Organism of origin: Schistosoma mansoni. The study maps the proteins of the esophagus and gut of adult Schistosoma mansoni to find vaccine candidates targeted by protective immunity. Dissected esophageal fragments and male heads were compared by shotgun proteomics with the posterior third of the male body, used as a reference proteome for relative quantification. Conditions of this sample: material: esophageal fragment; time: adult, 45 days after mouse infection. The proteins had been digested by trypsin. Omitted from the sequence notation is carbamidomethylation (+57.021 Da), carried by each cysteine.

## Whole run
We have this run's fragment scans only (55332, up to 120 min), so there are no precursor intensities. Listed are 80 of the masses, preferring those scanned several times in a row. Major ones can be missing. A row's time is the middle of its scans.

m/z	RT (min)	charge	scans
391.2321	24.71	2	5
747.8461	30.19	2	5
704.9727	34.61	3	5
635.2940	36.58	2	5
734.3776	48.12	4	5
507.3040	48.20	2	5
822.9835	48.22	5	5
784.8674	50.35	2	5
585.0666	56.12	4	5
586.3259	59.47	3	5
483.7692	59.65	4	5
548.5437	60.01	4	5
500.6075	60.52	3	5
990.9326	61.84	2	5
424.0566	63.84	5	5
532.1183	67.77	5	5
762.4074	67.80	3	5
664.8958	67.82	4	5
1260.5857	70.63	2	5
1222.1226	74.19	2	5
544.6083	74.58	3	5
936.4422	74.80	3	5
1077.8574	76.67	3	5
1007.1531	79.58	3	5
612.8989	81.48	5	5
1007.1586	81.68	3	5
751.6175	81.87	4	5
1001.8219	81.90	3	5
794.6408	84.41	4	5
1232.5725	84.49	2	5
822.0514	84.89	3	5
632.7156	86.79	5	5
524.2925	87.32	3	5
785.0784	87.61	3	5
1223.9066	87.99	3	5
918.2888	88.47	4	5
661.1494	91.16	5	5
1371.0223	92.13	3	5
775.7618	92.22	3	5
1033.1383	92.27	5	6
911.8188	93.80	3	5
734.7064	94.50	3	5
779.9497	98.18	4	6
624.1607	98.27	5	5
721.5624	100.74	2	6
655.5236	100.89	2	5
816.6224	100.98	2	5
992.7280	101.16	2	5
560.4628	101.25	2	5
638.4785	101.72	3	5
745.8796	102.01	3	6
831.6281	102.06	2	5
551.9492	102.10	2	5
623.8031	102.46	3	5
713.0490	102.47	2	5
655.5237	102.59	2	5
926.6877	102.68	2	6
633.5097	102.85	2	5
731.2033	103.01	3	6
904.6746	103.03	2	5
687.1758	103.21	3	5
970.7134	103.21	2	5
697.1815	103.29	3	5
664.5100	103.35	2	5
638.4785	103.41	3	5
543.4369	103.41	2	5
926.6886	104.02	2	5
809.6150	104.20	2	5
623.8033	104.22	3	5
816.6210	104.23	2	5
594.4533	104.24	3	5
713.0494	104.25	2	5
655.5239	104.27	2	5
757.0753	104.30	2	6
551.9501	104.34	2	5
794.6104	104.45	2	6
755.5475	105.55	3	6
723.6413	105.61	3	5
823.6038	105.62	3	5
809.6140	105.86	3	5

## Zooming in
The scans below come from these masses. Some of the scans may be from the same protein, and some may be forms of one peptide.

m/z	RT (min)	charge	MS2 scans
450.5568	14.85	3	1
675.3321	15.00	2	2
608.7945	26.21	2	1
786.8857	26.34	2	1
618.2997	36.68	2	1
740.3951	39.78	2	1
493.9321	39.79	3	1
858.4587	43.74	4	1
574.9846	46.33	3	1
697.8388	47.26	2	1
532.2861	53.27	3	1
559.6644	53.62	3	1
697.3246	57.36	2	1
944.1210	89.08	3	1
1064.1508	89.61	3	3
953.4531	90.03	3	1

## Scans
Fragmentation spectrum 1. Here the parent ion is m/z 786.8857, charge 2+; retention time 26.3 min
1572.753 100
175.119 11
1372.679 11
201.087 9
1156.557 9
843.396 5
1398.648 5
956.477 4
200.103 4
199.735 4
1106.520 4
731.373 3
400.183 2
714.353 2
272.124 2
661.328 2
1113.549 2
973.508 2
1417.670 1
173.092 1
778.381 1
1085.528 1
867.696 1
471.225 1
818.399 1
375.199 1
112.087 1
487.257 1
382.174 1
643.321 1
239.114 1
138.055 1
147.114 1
Annotated peaks: {"y1 +R": 175.119, "y3 +AE": 375.199, "y6 +AER": 731.373, "y8 +IE": 973.508, "y8^2": 487.257, "y12": 1372.679, "b2 +AE": 201.087, "b3 +A": 272.124, "b4 +Q": 400.183, "b5 +A": 471.225, "b13": 1398.648, "y5-17": 643.321, "y6-17": 714.353, "y7-17": 843.396, "y8-17": 956.477, "y9-17": 1085.528, "y10-17": 1156.557, "b4-18": 382.174, "a2": 173.092, "parent": 1572.753, "R-17 immonium": 112.087}
Assignment: AEAQAEIEAERAER
Match confidence: 0.99
Close rivals: nothing close

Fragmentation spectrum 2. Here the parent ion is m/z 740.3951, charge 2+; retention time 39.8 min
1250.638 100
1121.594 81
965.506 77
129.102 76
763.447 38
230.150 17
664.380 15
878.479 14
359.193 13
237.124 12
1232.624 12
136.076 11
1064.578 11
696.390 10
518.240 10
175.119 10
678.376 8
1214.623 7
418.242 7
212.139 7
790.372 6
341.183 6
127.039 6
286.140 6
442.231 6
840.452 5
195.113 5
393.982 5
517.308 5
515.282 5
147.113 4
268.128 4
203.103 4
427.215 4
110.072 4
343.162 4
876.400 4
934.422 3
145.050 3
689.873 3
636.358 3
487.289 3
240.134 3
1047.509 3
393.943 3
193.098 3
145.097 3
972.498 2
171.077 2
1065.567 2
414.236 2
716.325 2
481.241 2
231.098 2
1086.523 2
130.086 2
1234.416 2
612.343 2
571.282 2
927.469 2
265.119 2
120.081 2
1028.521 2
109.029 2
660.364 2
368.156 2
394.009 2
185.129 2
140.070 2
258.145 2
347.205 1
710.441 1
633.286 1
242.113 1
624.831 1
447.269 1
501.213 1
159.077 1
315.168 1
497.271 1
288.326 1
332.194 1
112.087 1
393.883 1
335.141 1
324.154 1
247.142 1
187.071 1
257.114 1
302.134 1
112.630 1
Annotated peaks: {"y1 +R": 175.119, "y3 +AT": 347.205, "y4 +A": 418.242, "y5 +V": 517.308, "y6 +F": 664.380, "y7 +V": 763.447, "y8 +D": 878.479, "y9 +S": 965.506, "y10 +V": 1064.578, "y11 +G": 1121.594, "y12 +E": 1250.638, "y13^2 +K": 689.873, "b2 +TK": 230.150, "b3 +E": 359.193, "b5 +GV": 515.282, "y12-18": 1232.624, "b2-18": 212.139, "b3-18": 341.183, "b5-18": 497.271, "a5": 487.289, "int(EG-28)": 159.077, "int(EG)": 187.071, "int(KE-18)": 240.134, "int(VF)": 247.142, "int(KE)": 258.145, "int(EGV-18)": 268.128, "int(EGV)": 286.140, "int(VSD)": 302.134, "int(KEG)": 315.168, "int(KEGV)": 414.236, "R-17 immonium": 112.087, "F immonium": 120.081}
Assignment: TKEGVSDVFVAATR
Match confidence: 0.99
Close rivals: nothing close

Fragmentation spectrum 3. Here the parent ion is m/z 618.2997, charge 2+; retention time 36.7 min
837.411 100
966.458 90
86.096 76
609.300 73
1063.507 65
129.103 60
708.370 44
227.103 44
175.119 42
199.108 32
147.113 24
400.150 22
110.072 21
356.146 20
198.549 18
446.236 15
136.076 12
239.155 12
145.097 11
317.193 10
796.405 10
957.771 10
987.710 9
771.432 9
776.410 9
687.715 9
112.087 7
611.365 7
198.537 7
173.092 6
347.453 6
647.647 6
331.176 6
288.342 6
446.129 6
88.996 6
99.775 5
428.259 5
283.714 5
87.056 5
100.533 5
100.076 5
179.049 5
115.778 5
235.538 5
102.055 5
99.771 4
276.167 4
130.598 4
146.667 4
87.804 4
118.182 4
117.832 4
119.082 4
Annotated peaks: {"y1 +R": 175.119, "y3 +AA": 317.193, "y4 +E": 446.236, "y5 +Y": 609.300, "y6 +V": 708.370, "y7 +E": 837.411, "y8 +E": 966.458, "y9 +P": 1063.507, "b2 +AT": 173.092, "a2": 145.097, "int(TP)": 199.108, "int(PE)": 227.103, "int(PEE)": 356.146, "E immonium": 102.055, "R-17 immonium": 112.087, "Y immonium": 136.076}
Assignment: ATPEEVYEAAR
Match confidence: 0.99
Close rivals: nothing close

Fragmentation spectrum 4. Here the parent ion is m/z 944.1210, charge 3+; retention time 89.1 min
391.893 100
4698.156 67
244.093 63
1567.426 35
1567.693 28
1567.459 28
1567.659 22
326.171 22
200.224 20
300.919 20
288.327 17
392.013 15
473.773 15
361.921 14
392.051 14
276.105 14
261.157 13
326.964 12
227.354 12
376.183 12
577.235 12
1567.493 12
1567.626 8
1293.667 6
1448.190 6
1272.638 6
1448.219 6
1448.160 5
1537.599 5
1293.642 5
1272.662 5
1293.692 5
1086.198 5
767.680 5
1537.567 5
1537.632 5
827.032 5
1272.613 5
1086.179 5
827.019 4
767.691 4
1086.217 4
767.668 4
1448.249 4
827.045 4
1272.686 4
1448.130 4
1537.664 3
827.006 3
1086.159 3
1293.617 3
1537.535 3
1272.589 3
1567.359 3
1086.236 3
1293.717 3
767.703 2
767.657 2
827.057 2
Annotated peaks: no ion series assigned
Assignment: no reliable match

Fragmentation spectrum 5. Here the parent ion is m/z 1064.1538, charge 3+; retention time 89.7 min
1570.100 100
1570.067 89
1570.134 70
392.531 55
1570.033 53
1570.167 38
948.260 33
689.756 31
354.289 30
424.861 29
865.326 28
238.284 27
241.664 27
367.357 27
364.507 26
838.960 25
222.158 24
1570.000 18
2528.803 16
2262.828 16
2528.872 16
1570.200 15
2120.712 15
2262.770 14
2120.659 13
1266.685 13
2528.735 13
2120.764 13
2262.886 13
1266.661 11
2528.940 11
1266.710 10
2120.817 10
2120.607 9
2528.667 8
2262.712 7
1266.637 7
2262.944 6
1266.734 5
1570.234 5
Annotated peaks: no ion series assigned
Assignment: unidentified

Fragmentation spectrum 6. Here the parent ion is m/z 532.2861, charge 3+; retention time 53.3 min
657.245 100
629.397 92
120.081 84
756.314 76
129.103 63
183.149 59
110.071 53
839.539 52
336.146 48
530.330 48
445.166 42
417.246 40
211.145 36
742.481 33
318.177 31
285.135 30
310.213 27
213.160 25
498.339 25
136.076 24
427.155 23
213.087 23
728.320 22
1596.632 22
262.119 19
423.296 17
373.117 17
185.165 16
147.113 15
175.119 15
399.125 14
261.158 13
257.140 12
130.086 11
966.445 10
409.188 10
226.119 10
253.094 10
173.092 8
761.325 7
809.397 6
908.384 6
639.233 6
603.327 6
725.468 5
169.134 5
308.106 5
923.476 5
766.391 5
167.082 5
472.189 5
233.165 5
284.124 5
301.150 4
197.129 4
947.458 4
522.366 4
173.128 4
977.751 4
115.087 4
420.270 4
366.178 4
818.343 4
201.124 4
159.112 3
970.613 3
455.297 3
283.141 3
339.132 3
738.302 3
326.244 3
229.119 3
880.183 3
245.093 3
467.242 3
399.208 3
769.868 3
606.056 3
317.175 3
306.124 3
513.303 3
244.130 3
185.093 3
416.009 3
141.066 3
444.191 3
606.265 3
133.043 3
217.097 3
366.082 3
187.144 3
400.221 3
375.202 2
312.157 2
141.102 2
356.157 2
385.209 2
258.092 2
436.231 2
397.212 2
Annotated peaks: {"y1 +K": 147.113, "y2 +N": 261.158, "y3 +G": 318.177, "y4 +V": 417.246, "y5 +L": 530.330, "y6 +V": 629.397, "y7 +I": 742.481, "y8 +P": 839.539, "y8^2": 420.270, "b2 +HF": 285.135, "b3 +C": 445.166, "b5 +PD": 657.245, "b6 +V": 756.314, "b8 +PI": 966.445, "y1-18": 129.103, "y1-17": 130.086, "y2-17": 244.130, "y3-17": 301.150, "y4-17": 400.221, "y5-17": 513.303, "b3-18": 427.155, "b5-18": 639.233, "b6-18": 738.302, "a2": 257.140, "a6": 728.320, "int(VP-28)": 169.134, "int(PI-28)": 183.149, "int(PD-28)": 185.093, "int(IV-28)": 185.165, "int(VP)": 197.129, "int(PI)": 211.145, "int(PD)": 213.087, "int(IV)": 213.160, "int(CP)": 258.092, "int(FC)": 308.106, "int(VPI)": 310.213, "int(PDV)": 312.157, "int(IVL)": 326.244, "int(CPD)": 373.117, "int(PIVL)": 423.296, "int(CPDV)": 472.189, "int(PIVLV)": 522.366, "H immonium": 110.071, "F immonium": 120.081, "C(cam) immonium": 133.043}
Assignment: HFCPDVPIVLVGNK
Match confidence: 0.99
Close rivals: nothing close

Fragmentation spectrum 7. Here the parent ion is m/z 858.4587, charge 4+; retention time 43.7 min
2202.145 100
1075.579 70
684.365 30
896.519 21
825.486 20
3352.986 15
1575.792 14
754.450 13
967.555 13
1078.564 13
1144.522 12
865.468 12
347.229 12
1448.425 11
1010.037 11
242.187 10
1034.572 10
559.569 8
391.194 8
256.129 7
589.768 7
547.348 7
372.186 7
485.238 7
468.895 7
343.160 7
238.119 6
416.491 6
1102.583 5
Annotated peaks: {"y3 +ISK": 347.229, "y5 +SL": 547.348, "y10": 1034.572, "y19^2": 1010.037, "b8": 754.450, "b9 +A": 825.486, "b10 +A": 896.519, "b11 +A": 967.555, "int(PSA-18)": 238.119, "int(PSA)": 256.129, "int(PSAS)": 343.160, "int(PSASAA)": 485.238}
Assignment: VLKPSASAAAASSSPSSSTQNRPTIGITSESLISK
Match confidence: 0.60
Close rivals: anything else - 0.40

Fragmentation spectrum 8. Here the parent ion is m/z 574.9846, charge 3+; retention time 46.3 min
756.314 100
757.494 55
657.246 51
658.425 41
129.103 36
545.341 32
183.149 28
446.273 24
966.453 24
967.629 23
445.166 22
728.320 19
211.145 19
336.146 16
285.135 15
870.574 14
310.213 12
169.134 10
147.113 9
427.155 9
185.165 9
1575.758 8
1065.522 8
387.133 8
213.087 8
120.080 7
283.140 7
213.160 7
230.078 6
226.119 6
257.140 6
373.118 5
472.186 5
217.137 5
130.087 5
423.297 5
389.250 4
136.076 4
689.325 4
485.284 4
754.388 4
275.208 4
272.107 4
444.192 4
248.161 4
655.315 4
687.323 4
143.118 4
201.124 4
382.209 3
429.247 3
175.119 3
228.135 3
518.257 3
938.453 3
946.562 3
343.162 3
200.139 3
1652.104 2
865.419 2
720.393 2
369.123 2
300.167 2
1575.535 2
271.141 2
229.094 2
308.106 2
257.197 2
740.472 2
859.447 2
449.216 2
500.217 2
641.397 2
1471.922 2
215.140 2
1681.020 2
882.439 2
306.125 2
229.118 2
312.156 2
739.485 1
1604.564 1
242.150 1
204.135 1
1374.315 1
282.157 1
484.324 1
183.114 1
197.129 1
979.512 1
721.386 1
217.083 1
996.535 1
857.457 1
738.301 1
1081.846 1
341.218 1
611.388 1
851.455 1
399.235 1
Compared with scan 6, the neutral mass is about 128.10 Da heavier. The peaks in common include scan 6's b2, b3, b5, b6, b8 and y1. Moved by the same mass: that scan's y2 to 389.250 (y3 here), y3 to 446.273 (y4 here), y4 to 545.341 (y5 here), y5 to 658.425 (y6 here), y6 to 757.494 (y7 here).
Annotated peaks: {"y1 +K": 147.113, "y2 +K": 275.208, "y3 +N": 389.250, "y4 +G": 446.273, "y5 +V": 545.341, "y6 +L": 658.425, "y7 +V": 757.494, "y8 +I": 870.574, "y9 +P": 967.629, "y9^2": 484.324, "b2 +HF": 285.135, "b3 +C": 445.166, "b5 +PD": 657.246, "b6 +V": 756.314, "b8 +PI": 966.453, "b9 +V": 1065.522, "y1-18": 129.103, "y1-17": 130.087, "y2-18": 257.197, "y4-17": 429.247, "y6-17": 641.397, "y7-17": 740.472, "b3-18": 427.155, "b6-18": 738.301, "a2": 257.140, "a6": 728.320, "a8": 938.453, "int(VP-28)": 169.134, "int(PI-28)": 183.149, "int(IV-28)": 185.165, "int(VP)": 197.129, "int(PI)": 211.145, "int(PD)": 213.087, "int(IV)": 213.160, "int(VGN)": 271.141, "int(GNK)": 300.167, "int(FC)": 308.106, "int(VPI)": 310.213, "int(PDV)": 312.156, "int(CPD)": 373.118, "int(VGNK)": 399.235, "int(PIVL)": 423.297, "int(CPDV)": 472.186, "F immonium": 120.080}
Assignment: HFCPDVPIVLVGNKK
Match confidence: 0.99
Close rivals: nothing close

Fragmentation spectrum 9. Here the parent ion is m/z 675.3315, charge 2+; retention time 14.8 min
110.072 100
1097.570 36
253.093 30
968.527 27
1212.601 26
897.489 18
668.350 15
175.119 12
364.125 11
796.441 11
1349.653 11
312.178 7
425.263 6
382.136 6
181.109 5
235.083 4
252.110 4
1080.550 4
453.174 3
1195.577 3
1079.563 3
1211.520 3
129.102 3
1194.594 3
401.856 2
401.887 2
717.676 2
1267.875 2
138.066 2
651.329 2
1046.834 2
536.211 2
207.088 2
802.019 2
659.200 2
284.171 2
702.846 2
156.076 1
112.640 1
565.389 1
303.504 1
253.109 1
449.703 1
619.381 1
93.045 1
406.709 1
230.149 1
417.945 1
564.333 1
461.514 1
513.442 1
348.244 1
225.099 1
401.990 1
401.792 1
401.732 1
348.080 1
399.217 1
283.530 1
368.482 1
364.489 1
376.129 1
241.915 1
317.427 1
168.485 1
Annotated peaks: {"y1 +R": 175.119, "y2 +H": 312.178, "y3 +L": 425.263, "y5 +NE": 668.350, "y6 +K": 796.441, "y7 +T": 897.489, "y8 +A": 968.527, "y9 +E": 1097.570, "y10 +D": 1212.601, "b2 +HD": 253.093, "b3 +E": 382.136, "b4 +A": 453.174, "y9-18": 1079.563, "y9-17": 1080.550, "y10-18": 1194.594, "y10-17": 1195.577, "b2-18": 235.083, "b3-18": 364.125, "b5-18": 536.211, "a2": 225.099, "parent": 1349.653, "int(TK)": 230.149, "H immonium": 110.072}
Assignment: HDEATKNELHR
Match confidence: 0.99
Close rivals: nothing close

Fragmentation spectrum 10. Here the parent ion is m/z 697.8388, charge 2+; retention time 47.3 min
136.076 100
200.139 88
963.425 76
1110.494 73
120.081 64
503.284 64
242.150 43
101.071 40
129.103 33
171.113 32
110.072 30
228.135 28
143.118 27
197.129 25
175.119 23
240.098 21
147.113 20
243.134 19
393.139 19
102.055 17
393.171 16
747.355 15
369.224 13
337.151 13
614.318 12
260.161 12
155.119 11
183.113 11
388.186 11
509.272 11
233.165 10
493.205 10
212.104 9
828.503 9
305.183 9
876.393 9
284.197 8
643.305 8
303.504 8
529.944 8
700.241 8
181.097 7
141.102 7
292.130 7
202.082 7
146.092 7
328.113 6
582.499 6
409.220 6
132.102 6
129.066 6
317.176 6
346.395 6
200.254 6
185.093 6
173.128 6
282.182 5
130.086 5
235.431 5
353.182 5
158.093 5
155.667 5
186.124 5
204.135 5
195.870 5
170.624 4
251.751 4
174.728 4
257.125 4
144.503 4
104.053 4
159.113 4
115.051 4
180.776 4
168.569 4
Annotated peaks: no ion series assigned
Assignment: unknown
A peptide near this m/z would explain some peaks: IGIFSEDEPTTGK (2+, m/z 697.35): y1 147.113, b2 171.113, y2 204.135, b3 284.197, y3 305.183, y5 503.284, y7 747.355, y8 876.393, y9 963.425, y10 1110.494

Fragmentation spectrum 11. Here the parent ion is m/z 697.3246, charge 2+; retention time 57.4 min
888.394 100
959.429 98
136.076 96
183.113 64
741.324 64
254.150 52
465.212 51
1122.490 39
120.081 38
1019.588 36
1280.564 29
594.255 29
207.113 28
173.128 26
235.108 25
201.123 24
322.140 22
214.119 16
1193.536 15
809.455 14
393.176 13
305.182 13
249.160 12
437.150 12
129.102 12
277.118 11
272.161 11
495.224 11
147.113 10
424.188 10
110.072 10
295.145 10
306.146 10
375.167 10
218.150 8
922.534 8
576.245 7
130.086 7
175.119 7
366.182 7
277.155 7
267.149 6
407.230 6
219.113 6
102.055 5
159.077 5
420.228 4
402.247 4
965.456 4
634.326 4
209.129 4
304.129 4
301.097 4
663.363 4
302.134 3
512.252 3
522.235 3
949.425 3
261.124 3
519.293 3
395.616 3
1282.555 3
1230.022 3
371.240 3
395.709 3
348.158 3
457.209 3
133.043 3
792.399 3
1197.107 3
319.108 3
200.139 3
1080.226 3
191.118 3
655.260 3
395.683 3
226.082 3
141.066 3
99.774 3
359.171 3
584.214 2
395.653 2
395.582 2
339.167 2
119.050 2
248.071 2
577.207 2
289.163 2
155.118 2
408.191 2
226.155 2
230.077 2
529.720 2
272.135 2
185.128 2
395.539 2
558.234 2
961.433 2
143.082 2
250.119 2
Annotated peaks: {"y1 +K": 147.113, "y2 +A": 218.150, "y3 +S": 305.182, "y4 +C": 465.212, "y5 +E": 594.255, "y6 +F": 741.324, "y7 +F": 888.394, "y8 +A": 959.429, "y9 +Y": 1122.490, "y10 +A": 1193.536, "y11 +S": 1280.564, "b2 +IS": 201.123, "b3 +A": 272.161, "y1-18": 129.102, "y1-17": 130.086, "y2-18": 200.139, "y5-18": 576.245, "b2-18": 183.113, "b3-18": 254.150, "a2": 173.128, "int(SA-18)": 141.066, "int(SA)": 159.077, "int(AF-28)": 191.118, "int(AY-28)": 207.113, "int(AF)": 219.113, "int(AY)": 235.108, "int(CS)": 248.071, "int(FF-28)": 267.149, "int(FE)": 277.118, "int(FF)": 295.145, "int(CSA-18)": 301.097, "int(SAY-18)": 304.129, "int(AYA)": 306.146, "int(CSA)": 319.108, "int(SAY)": 322.140, "int(AFF)": 366.182, "int(SAYA)": 393.176, "int(FFE)": 424.188, "int(FEC)": 437.150, "int(AFFE)": 495.224, "int(FFEC)": 584.214, "E immonium": 102.055, "F immonium": 120.081, "C(cam) immonium": 133.043, "Y immonium": 136.076}
Assignment: ISAYAFFECSAK
Match confidence: 0.99
Close rivals: nothing close

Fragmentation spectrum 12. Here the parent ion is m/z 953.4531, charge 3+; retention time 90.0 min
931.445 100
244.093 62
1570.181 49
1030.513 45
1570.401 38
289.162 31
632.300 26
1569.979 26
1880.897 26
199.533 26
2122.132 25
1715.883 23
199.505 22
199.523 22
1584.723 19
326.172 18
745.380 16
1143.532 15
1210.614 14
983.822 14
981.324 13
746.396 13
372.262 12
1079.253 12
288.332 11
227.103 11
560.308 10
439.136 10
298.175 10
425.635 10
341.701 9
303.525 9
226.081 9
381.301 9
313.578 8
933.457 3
Annotated peaks: {"y2 +NR": 289.162, "y5 +EVD": 632.300, "y6 +I": 745.380, "y8 +AD": 931.445, "y9 +V": 1030.513, "y16": 1880.897, "b2 +DQ": 244.093, "b2-18": 226.081, "int(PE)": 227.103, "int(VPT)": 298.175, "int(PEV)": 326.172}
Assignment: DQFPEVYVPTVFENYVADIEVDNR
Match confidence: 0.90
Close rivals: nothing close

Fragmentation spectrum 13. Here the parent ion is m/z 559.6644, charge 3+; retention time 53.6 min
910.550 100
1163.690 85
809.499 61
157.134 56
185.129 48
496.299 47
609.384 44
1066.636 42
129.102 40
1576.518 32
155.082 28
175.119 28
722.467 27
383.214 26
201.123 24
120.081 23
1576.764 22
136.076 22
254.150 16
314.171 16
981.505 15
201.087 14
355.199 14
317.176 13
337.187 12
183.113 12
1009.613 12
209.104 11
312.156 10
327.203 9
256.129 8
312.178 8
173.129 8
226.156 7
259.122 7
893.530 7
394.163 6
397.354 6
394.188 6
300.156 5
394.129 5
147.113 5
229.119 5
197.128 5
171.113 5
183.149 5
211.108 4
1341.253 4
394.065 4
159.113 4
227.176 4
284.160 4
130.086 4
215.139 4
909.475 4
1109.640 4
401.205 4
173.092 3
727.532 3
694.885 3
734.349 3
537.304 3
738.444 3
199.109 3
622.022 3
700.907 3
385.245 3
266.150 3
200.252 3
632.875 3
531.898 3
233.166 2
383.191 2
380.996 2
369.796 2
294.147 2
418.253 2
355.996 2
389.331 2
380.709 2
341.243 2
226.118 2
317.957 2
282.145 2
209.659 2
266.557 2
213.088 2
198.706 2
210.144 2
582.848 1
Annotated peaks: {"y1 +R": 175.119, "y2 +H": 312.178, "y3 +A": 383.214, "y4 +I": 496.299, "y5 +I": 609.384, "y6 +L": 722.467, "y7 +S": 809.499, "y8 +T": 910.550, "y9 +V": 1009.613, "y10 +G": 1066.636, "y11 +P": 1163.690, "y12^2 +T": 632.875, "b2 +LA": 185.129, "b3 +E": 314.171, "a2": 157.134, "int(PG)": 155.082, "int(TP-28)": 171.113, "int(AE-28)": 173.092, "int(VT-28)": 173.129, "int(VT-18)": 183.113, "int(TP)": 199.109, "int(AE)": 201.087, "int(VT)": 201.123, "int(AH)": 209.104, "int(EV-18)": 211.108, "int(LI)": 227.176, "int(EV)": 229.119, "int(PGV)": 254.150, "int(TPG)": 256.129, "int(AEV-18)": 282.145, "int(AEV)": 300.156, "int(VTPG)": 355.199, "int(AEVT)": 401.205}
Assignment: LAEVTPGVTSLIIAHR
Match confidence: 0.99
Close rivals: nothing close

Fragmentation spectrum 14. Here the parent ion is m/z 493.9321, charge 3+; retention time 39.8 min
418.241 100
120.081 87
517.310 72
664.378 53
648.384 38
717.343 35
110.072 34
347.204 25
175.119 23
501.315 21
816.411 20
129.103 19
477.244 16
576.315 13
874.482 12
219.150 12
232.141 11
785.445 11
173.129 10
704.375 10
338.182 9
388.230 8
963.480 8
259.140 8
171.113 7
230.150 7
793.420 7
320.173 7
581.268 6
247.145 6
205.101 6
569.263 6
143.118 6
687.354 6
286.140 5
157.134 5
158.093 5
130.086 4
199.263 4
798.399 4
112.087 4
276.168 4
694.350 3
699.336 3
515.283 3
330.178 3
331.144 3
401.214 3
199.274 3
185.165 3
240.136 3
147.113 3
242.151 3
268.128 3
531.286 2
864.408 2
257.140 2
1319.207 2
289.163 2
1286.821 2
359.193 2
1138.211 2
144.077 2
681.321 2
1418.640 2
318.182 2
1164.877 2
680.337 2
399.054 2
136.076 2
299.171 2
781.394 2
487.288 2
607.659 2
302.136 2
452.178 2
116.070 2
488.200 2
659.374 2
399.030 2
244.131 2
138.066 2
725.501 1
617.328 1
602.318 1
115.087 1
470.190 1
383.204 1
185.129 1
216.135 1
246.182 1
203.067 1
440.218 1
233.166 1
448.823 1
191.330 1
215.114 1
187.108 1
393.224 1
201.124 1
The same neutral mass as scan 2, at another charge and at about the same time. Shared peaks include scan 2's b2, b3, b5, y1, y3, y4, y5 and y6.
Annotated peaks: {"y1 +R": 175.119, "y2 +T": 276.168, "y3 +A": 347.204, "y4 +A": 418.241, "y5 +V": 517.310, "y6 +F": 664.378, "b2 +TK": 230.150, "b3 +E": 359.193, "b5 +GV": 515.283, "b6 +S": 602.318, "b7 +D": 717.343, "b8 +V": 816.411, "b9 +F": 963.480, "y1-17": 158.093, "y2-17": 259.140, "y3-17": 330.178, "y4-17": 401.214, "b7-18": 699.336, "b8-18": 798.399, "a5": 487.288, "int(VA-28)": 143.118, "int(VA)": 171.113, "int(VS)": 187.108, "int(SD)": 203.067, "int(VF-28)": 219.150, "int(VAA)": 242.151, "int(GVS)": 244.131, "int(VF)": 247.145, "int(EGV-18)": 268.128, "int(EGV)": 286.140, "int(VSD)": 302.136, "int(FVA)": 318.182, "R-17 immonium": 112.087, "F immonium": 120.081}
Assignment: TKEGVSDVFVAATR
Match confidence: 0.99
Close rivals: nothing close

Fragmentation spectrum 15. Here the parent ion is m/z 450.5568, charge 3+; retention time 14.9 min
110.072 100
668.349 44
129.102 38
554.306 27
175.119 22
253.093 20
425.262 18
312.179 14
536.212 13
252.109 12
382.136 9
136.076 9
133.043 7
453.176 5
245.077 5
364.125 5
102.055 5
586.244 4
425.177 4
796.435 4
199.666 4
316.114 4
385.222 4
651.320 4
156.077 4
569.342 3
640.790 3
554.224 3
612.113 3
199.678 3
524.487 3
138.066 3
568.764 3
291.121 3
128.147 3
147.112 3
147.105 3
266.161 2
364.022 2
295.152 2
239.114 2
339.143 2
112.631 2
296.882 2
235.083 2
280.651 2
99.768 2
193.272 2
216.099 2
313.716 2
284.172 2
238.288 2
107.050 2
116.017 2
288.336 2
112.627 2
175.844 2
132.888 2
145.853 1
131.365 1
The same neutral mass as scan 9, at another charge and at about the same time. Shared peaks include that scan's b2, b3, b4, y1, y2, y3 and y5.
Annotated peaks: {"y1 +R": 175.119, "y2 +H": 312.179, "y3 +L": 425.262, "y4 +E": 554.306, "y5 +N": 668.349, "b2 +HD": 253.093, "b3 +E": 382.136, "b4 +A": 453.176, "b5 +T": 554.224, "y2-17": 295.152, "y5-17": 651.320, "b2-18": 235.083, "b3-18": 364.125, "b5-18": 536.212, "a4": 425.177, "int(DE)": 245.077, "int(DEA)": 316.114, "E immonium": 102.055, "H immonium": 110.072}
Assignment: HDEATKNELHR
Match confidence: 0.99
Close rivals: nothing close

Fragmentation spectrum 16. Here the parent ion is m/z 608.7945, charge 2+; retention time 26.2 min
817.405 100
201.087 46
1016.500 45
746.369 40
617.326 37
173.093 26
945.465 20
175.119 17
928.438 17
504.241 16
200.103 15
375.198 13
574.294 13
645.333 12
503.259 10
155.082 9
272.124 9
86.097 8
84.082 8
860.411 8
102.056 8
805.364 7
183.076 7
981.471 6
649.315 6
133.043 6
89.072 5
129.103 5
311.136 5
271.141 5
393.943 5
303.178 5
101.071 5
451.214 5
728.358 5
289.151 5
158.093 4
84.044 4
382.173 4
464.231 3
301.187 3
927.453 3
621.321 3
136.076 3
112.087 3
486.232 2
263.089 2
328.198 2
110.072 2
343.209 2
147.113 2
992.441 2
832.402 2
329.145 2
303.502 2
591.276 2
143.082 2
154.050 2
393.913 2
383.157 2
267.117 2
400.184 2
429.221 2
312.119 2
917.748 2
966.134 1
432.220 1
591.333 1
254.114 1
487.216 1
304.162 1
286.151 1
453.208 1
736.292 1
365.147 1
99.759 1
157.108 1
Relative to scan 1, this peptide measures about 356.18 Da lighter. Recurring here: scan 1's b2, b3, b4, y1 and y3. Shifted by that mass: scan 1's y8 to 617.326 (y5 here), y12 to 1016.500 (y9 here).
Annotated peaks: {"y1 +R": 175.119, "y2 +E": 304.162, "y3 +A": 375.198, "y4 +E": 504.241, "y5 +I": 617.326, "y6 +E": 746.369, "y7 +A": 817.405, "y8 +Q": 945.465, "y9 +A": 1016.500, "b2 +AE": 201.087, "b3 +A": 272.124, "b4 +Q": 400.184, "y1-18": 157.108, "y1-17": 158.093, "y2-18": 286.151, "y4-18": 486.232, "y4-17": 487.216, "y6-18": 728.358, "y8-18": 927.453, "y8-17": 928.438, "y8-18^2": 464.231, "b2-18": 183.076, "b3-18": 254.114, "b4-18": 382.173, "b4-17": 383.157, "b5-18": 453.208, "a2": 173.093, "int(AQ)": 200.103, "int(AQA)": 271.141, "int(EAQ-18)": 311.136, "int(EAQ)": 329.145, "E-18 immonium": 84.044, "L/I immonium": 86.097, "Q immonium": 101.071, "E immonium": 102.056, "R-17 immonium": 112.087}
Assignment: AEAQAEIEAER
Match confidence: 0.99
Close rivals: nothing close

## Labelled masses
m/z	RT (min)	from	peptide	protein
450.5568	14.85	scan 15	HDEATKNELHR	Rho1
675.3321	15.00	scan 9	HDEATKNELHR	Rho1
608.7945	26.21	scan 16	AEAQAEIEAER	V-type proton ATPase subunit G (G4LYK6)
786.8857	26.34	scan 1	AEAQAEIEAERAER	V-type proton ATPase subunit G (G4LYK6)
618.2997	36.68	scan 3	ATPEEVYEAAR	Iron-sulfur clusters transporter ABCB7, mitochondrial (G4VLR8)
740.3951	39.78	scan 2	TKEGVSDVFVAATR	Rho1
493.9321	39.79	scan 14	TKEGVSDVFVAATR	Rho1
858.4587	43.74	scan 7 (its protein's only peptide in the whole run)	VLKPSASAAAASSSPSSSTQNRPTIGITSESLISK (uncertain)	PDZ domain-containing protein (A0A5K4F1Q2), if the peptide is right (rests on one peptide)
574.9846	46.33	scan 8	HFCPDVPIVLVGNKK	Rho1
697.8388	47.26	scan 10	no label	-
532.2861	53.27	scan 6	HFCPDVPIVLVGNK	Rho1
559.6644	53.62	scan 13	LAEVTPGVTSLIIAHR	Iron-sulfur clusters transporter ABCB7, mitochondrial (G4VLR8)
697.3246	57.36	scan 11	ISAYAFFECSAK	Rho1
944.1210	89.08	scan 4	no label	-
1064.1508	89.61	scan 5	no label	-
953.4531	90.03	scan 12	DQFPEVYVPTVFENYVADIEVDNR	Rho1

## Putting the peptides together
- Scans 1 and 16: 2 peptides of V-type proton ATPase subunit G (G4LYK6). These scans cover residues 38-51 of its 120 residues.
- Scans 2, 6, 8, 9, 11, 12, 14 and 15: 6 peptides of Rho GTPase (Rho1, Q9XZG7). These scans cover residues 29-52, 106-120, 124-134 and 152-177 of its 193 residues.
- Scans 3 and 13: 2 peptides of Iron-sulfur clusters transporter ABCB7, mitochondrial (G4VLR8). These scans cover residues 574-584 and 652-667 of its 745 residues.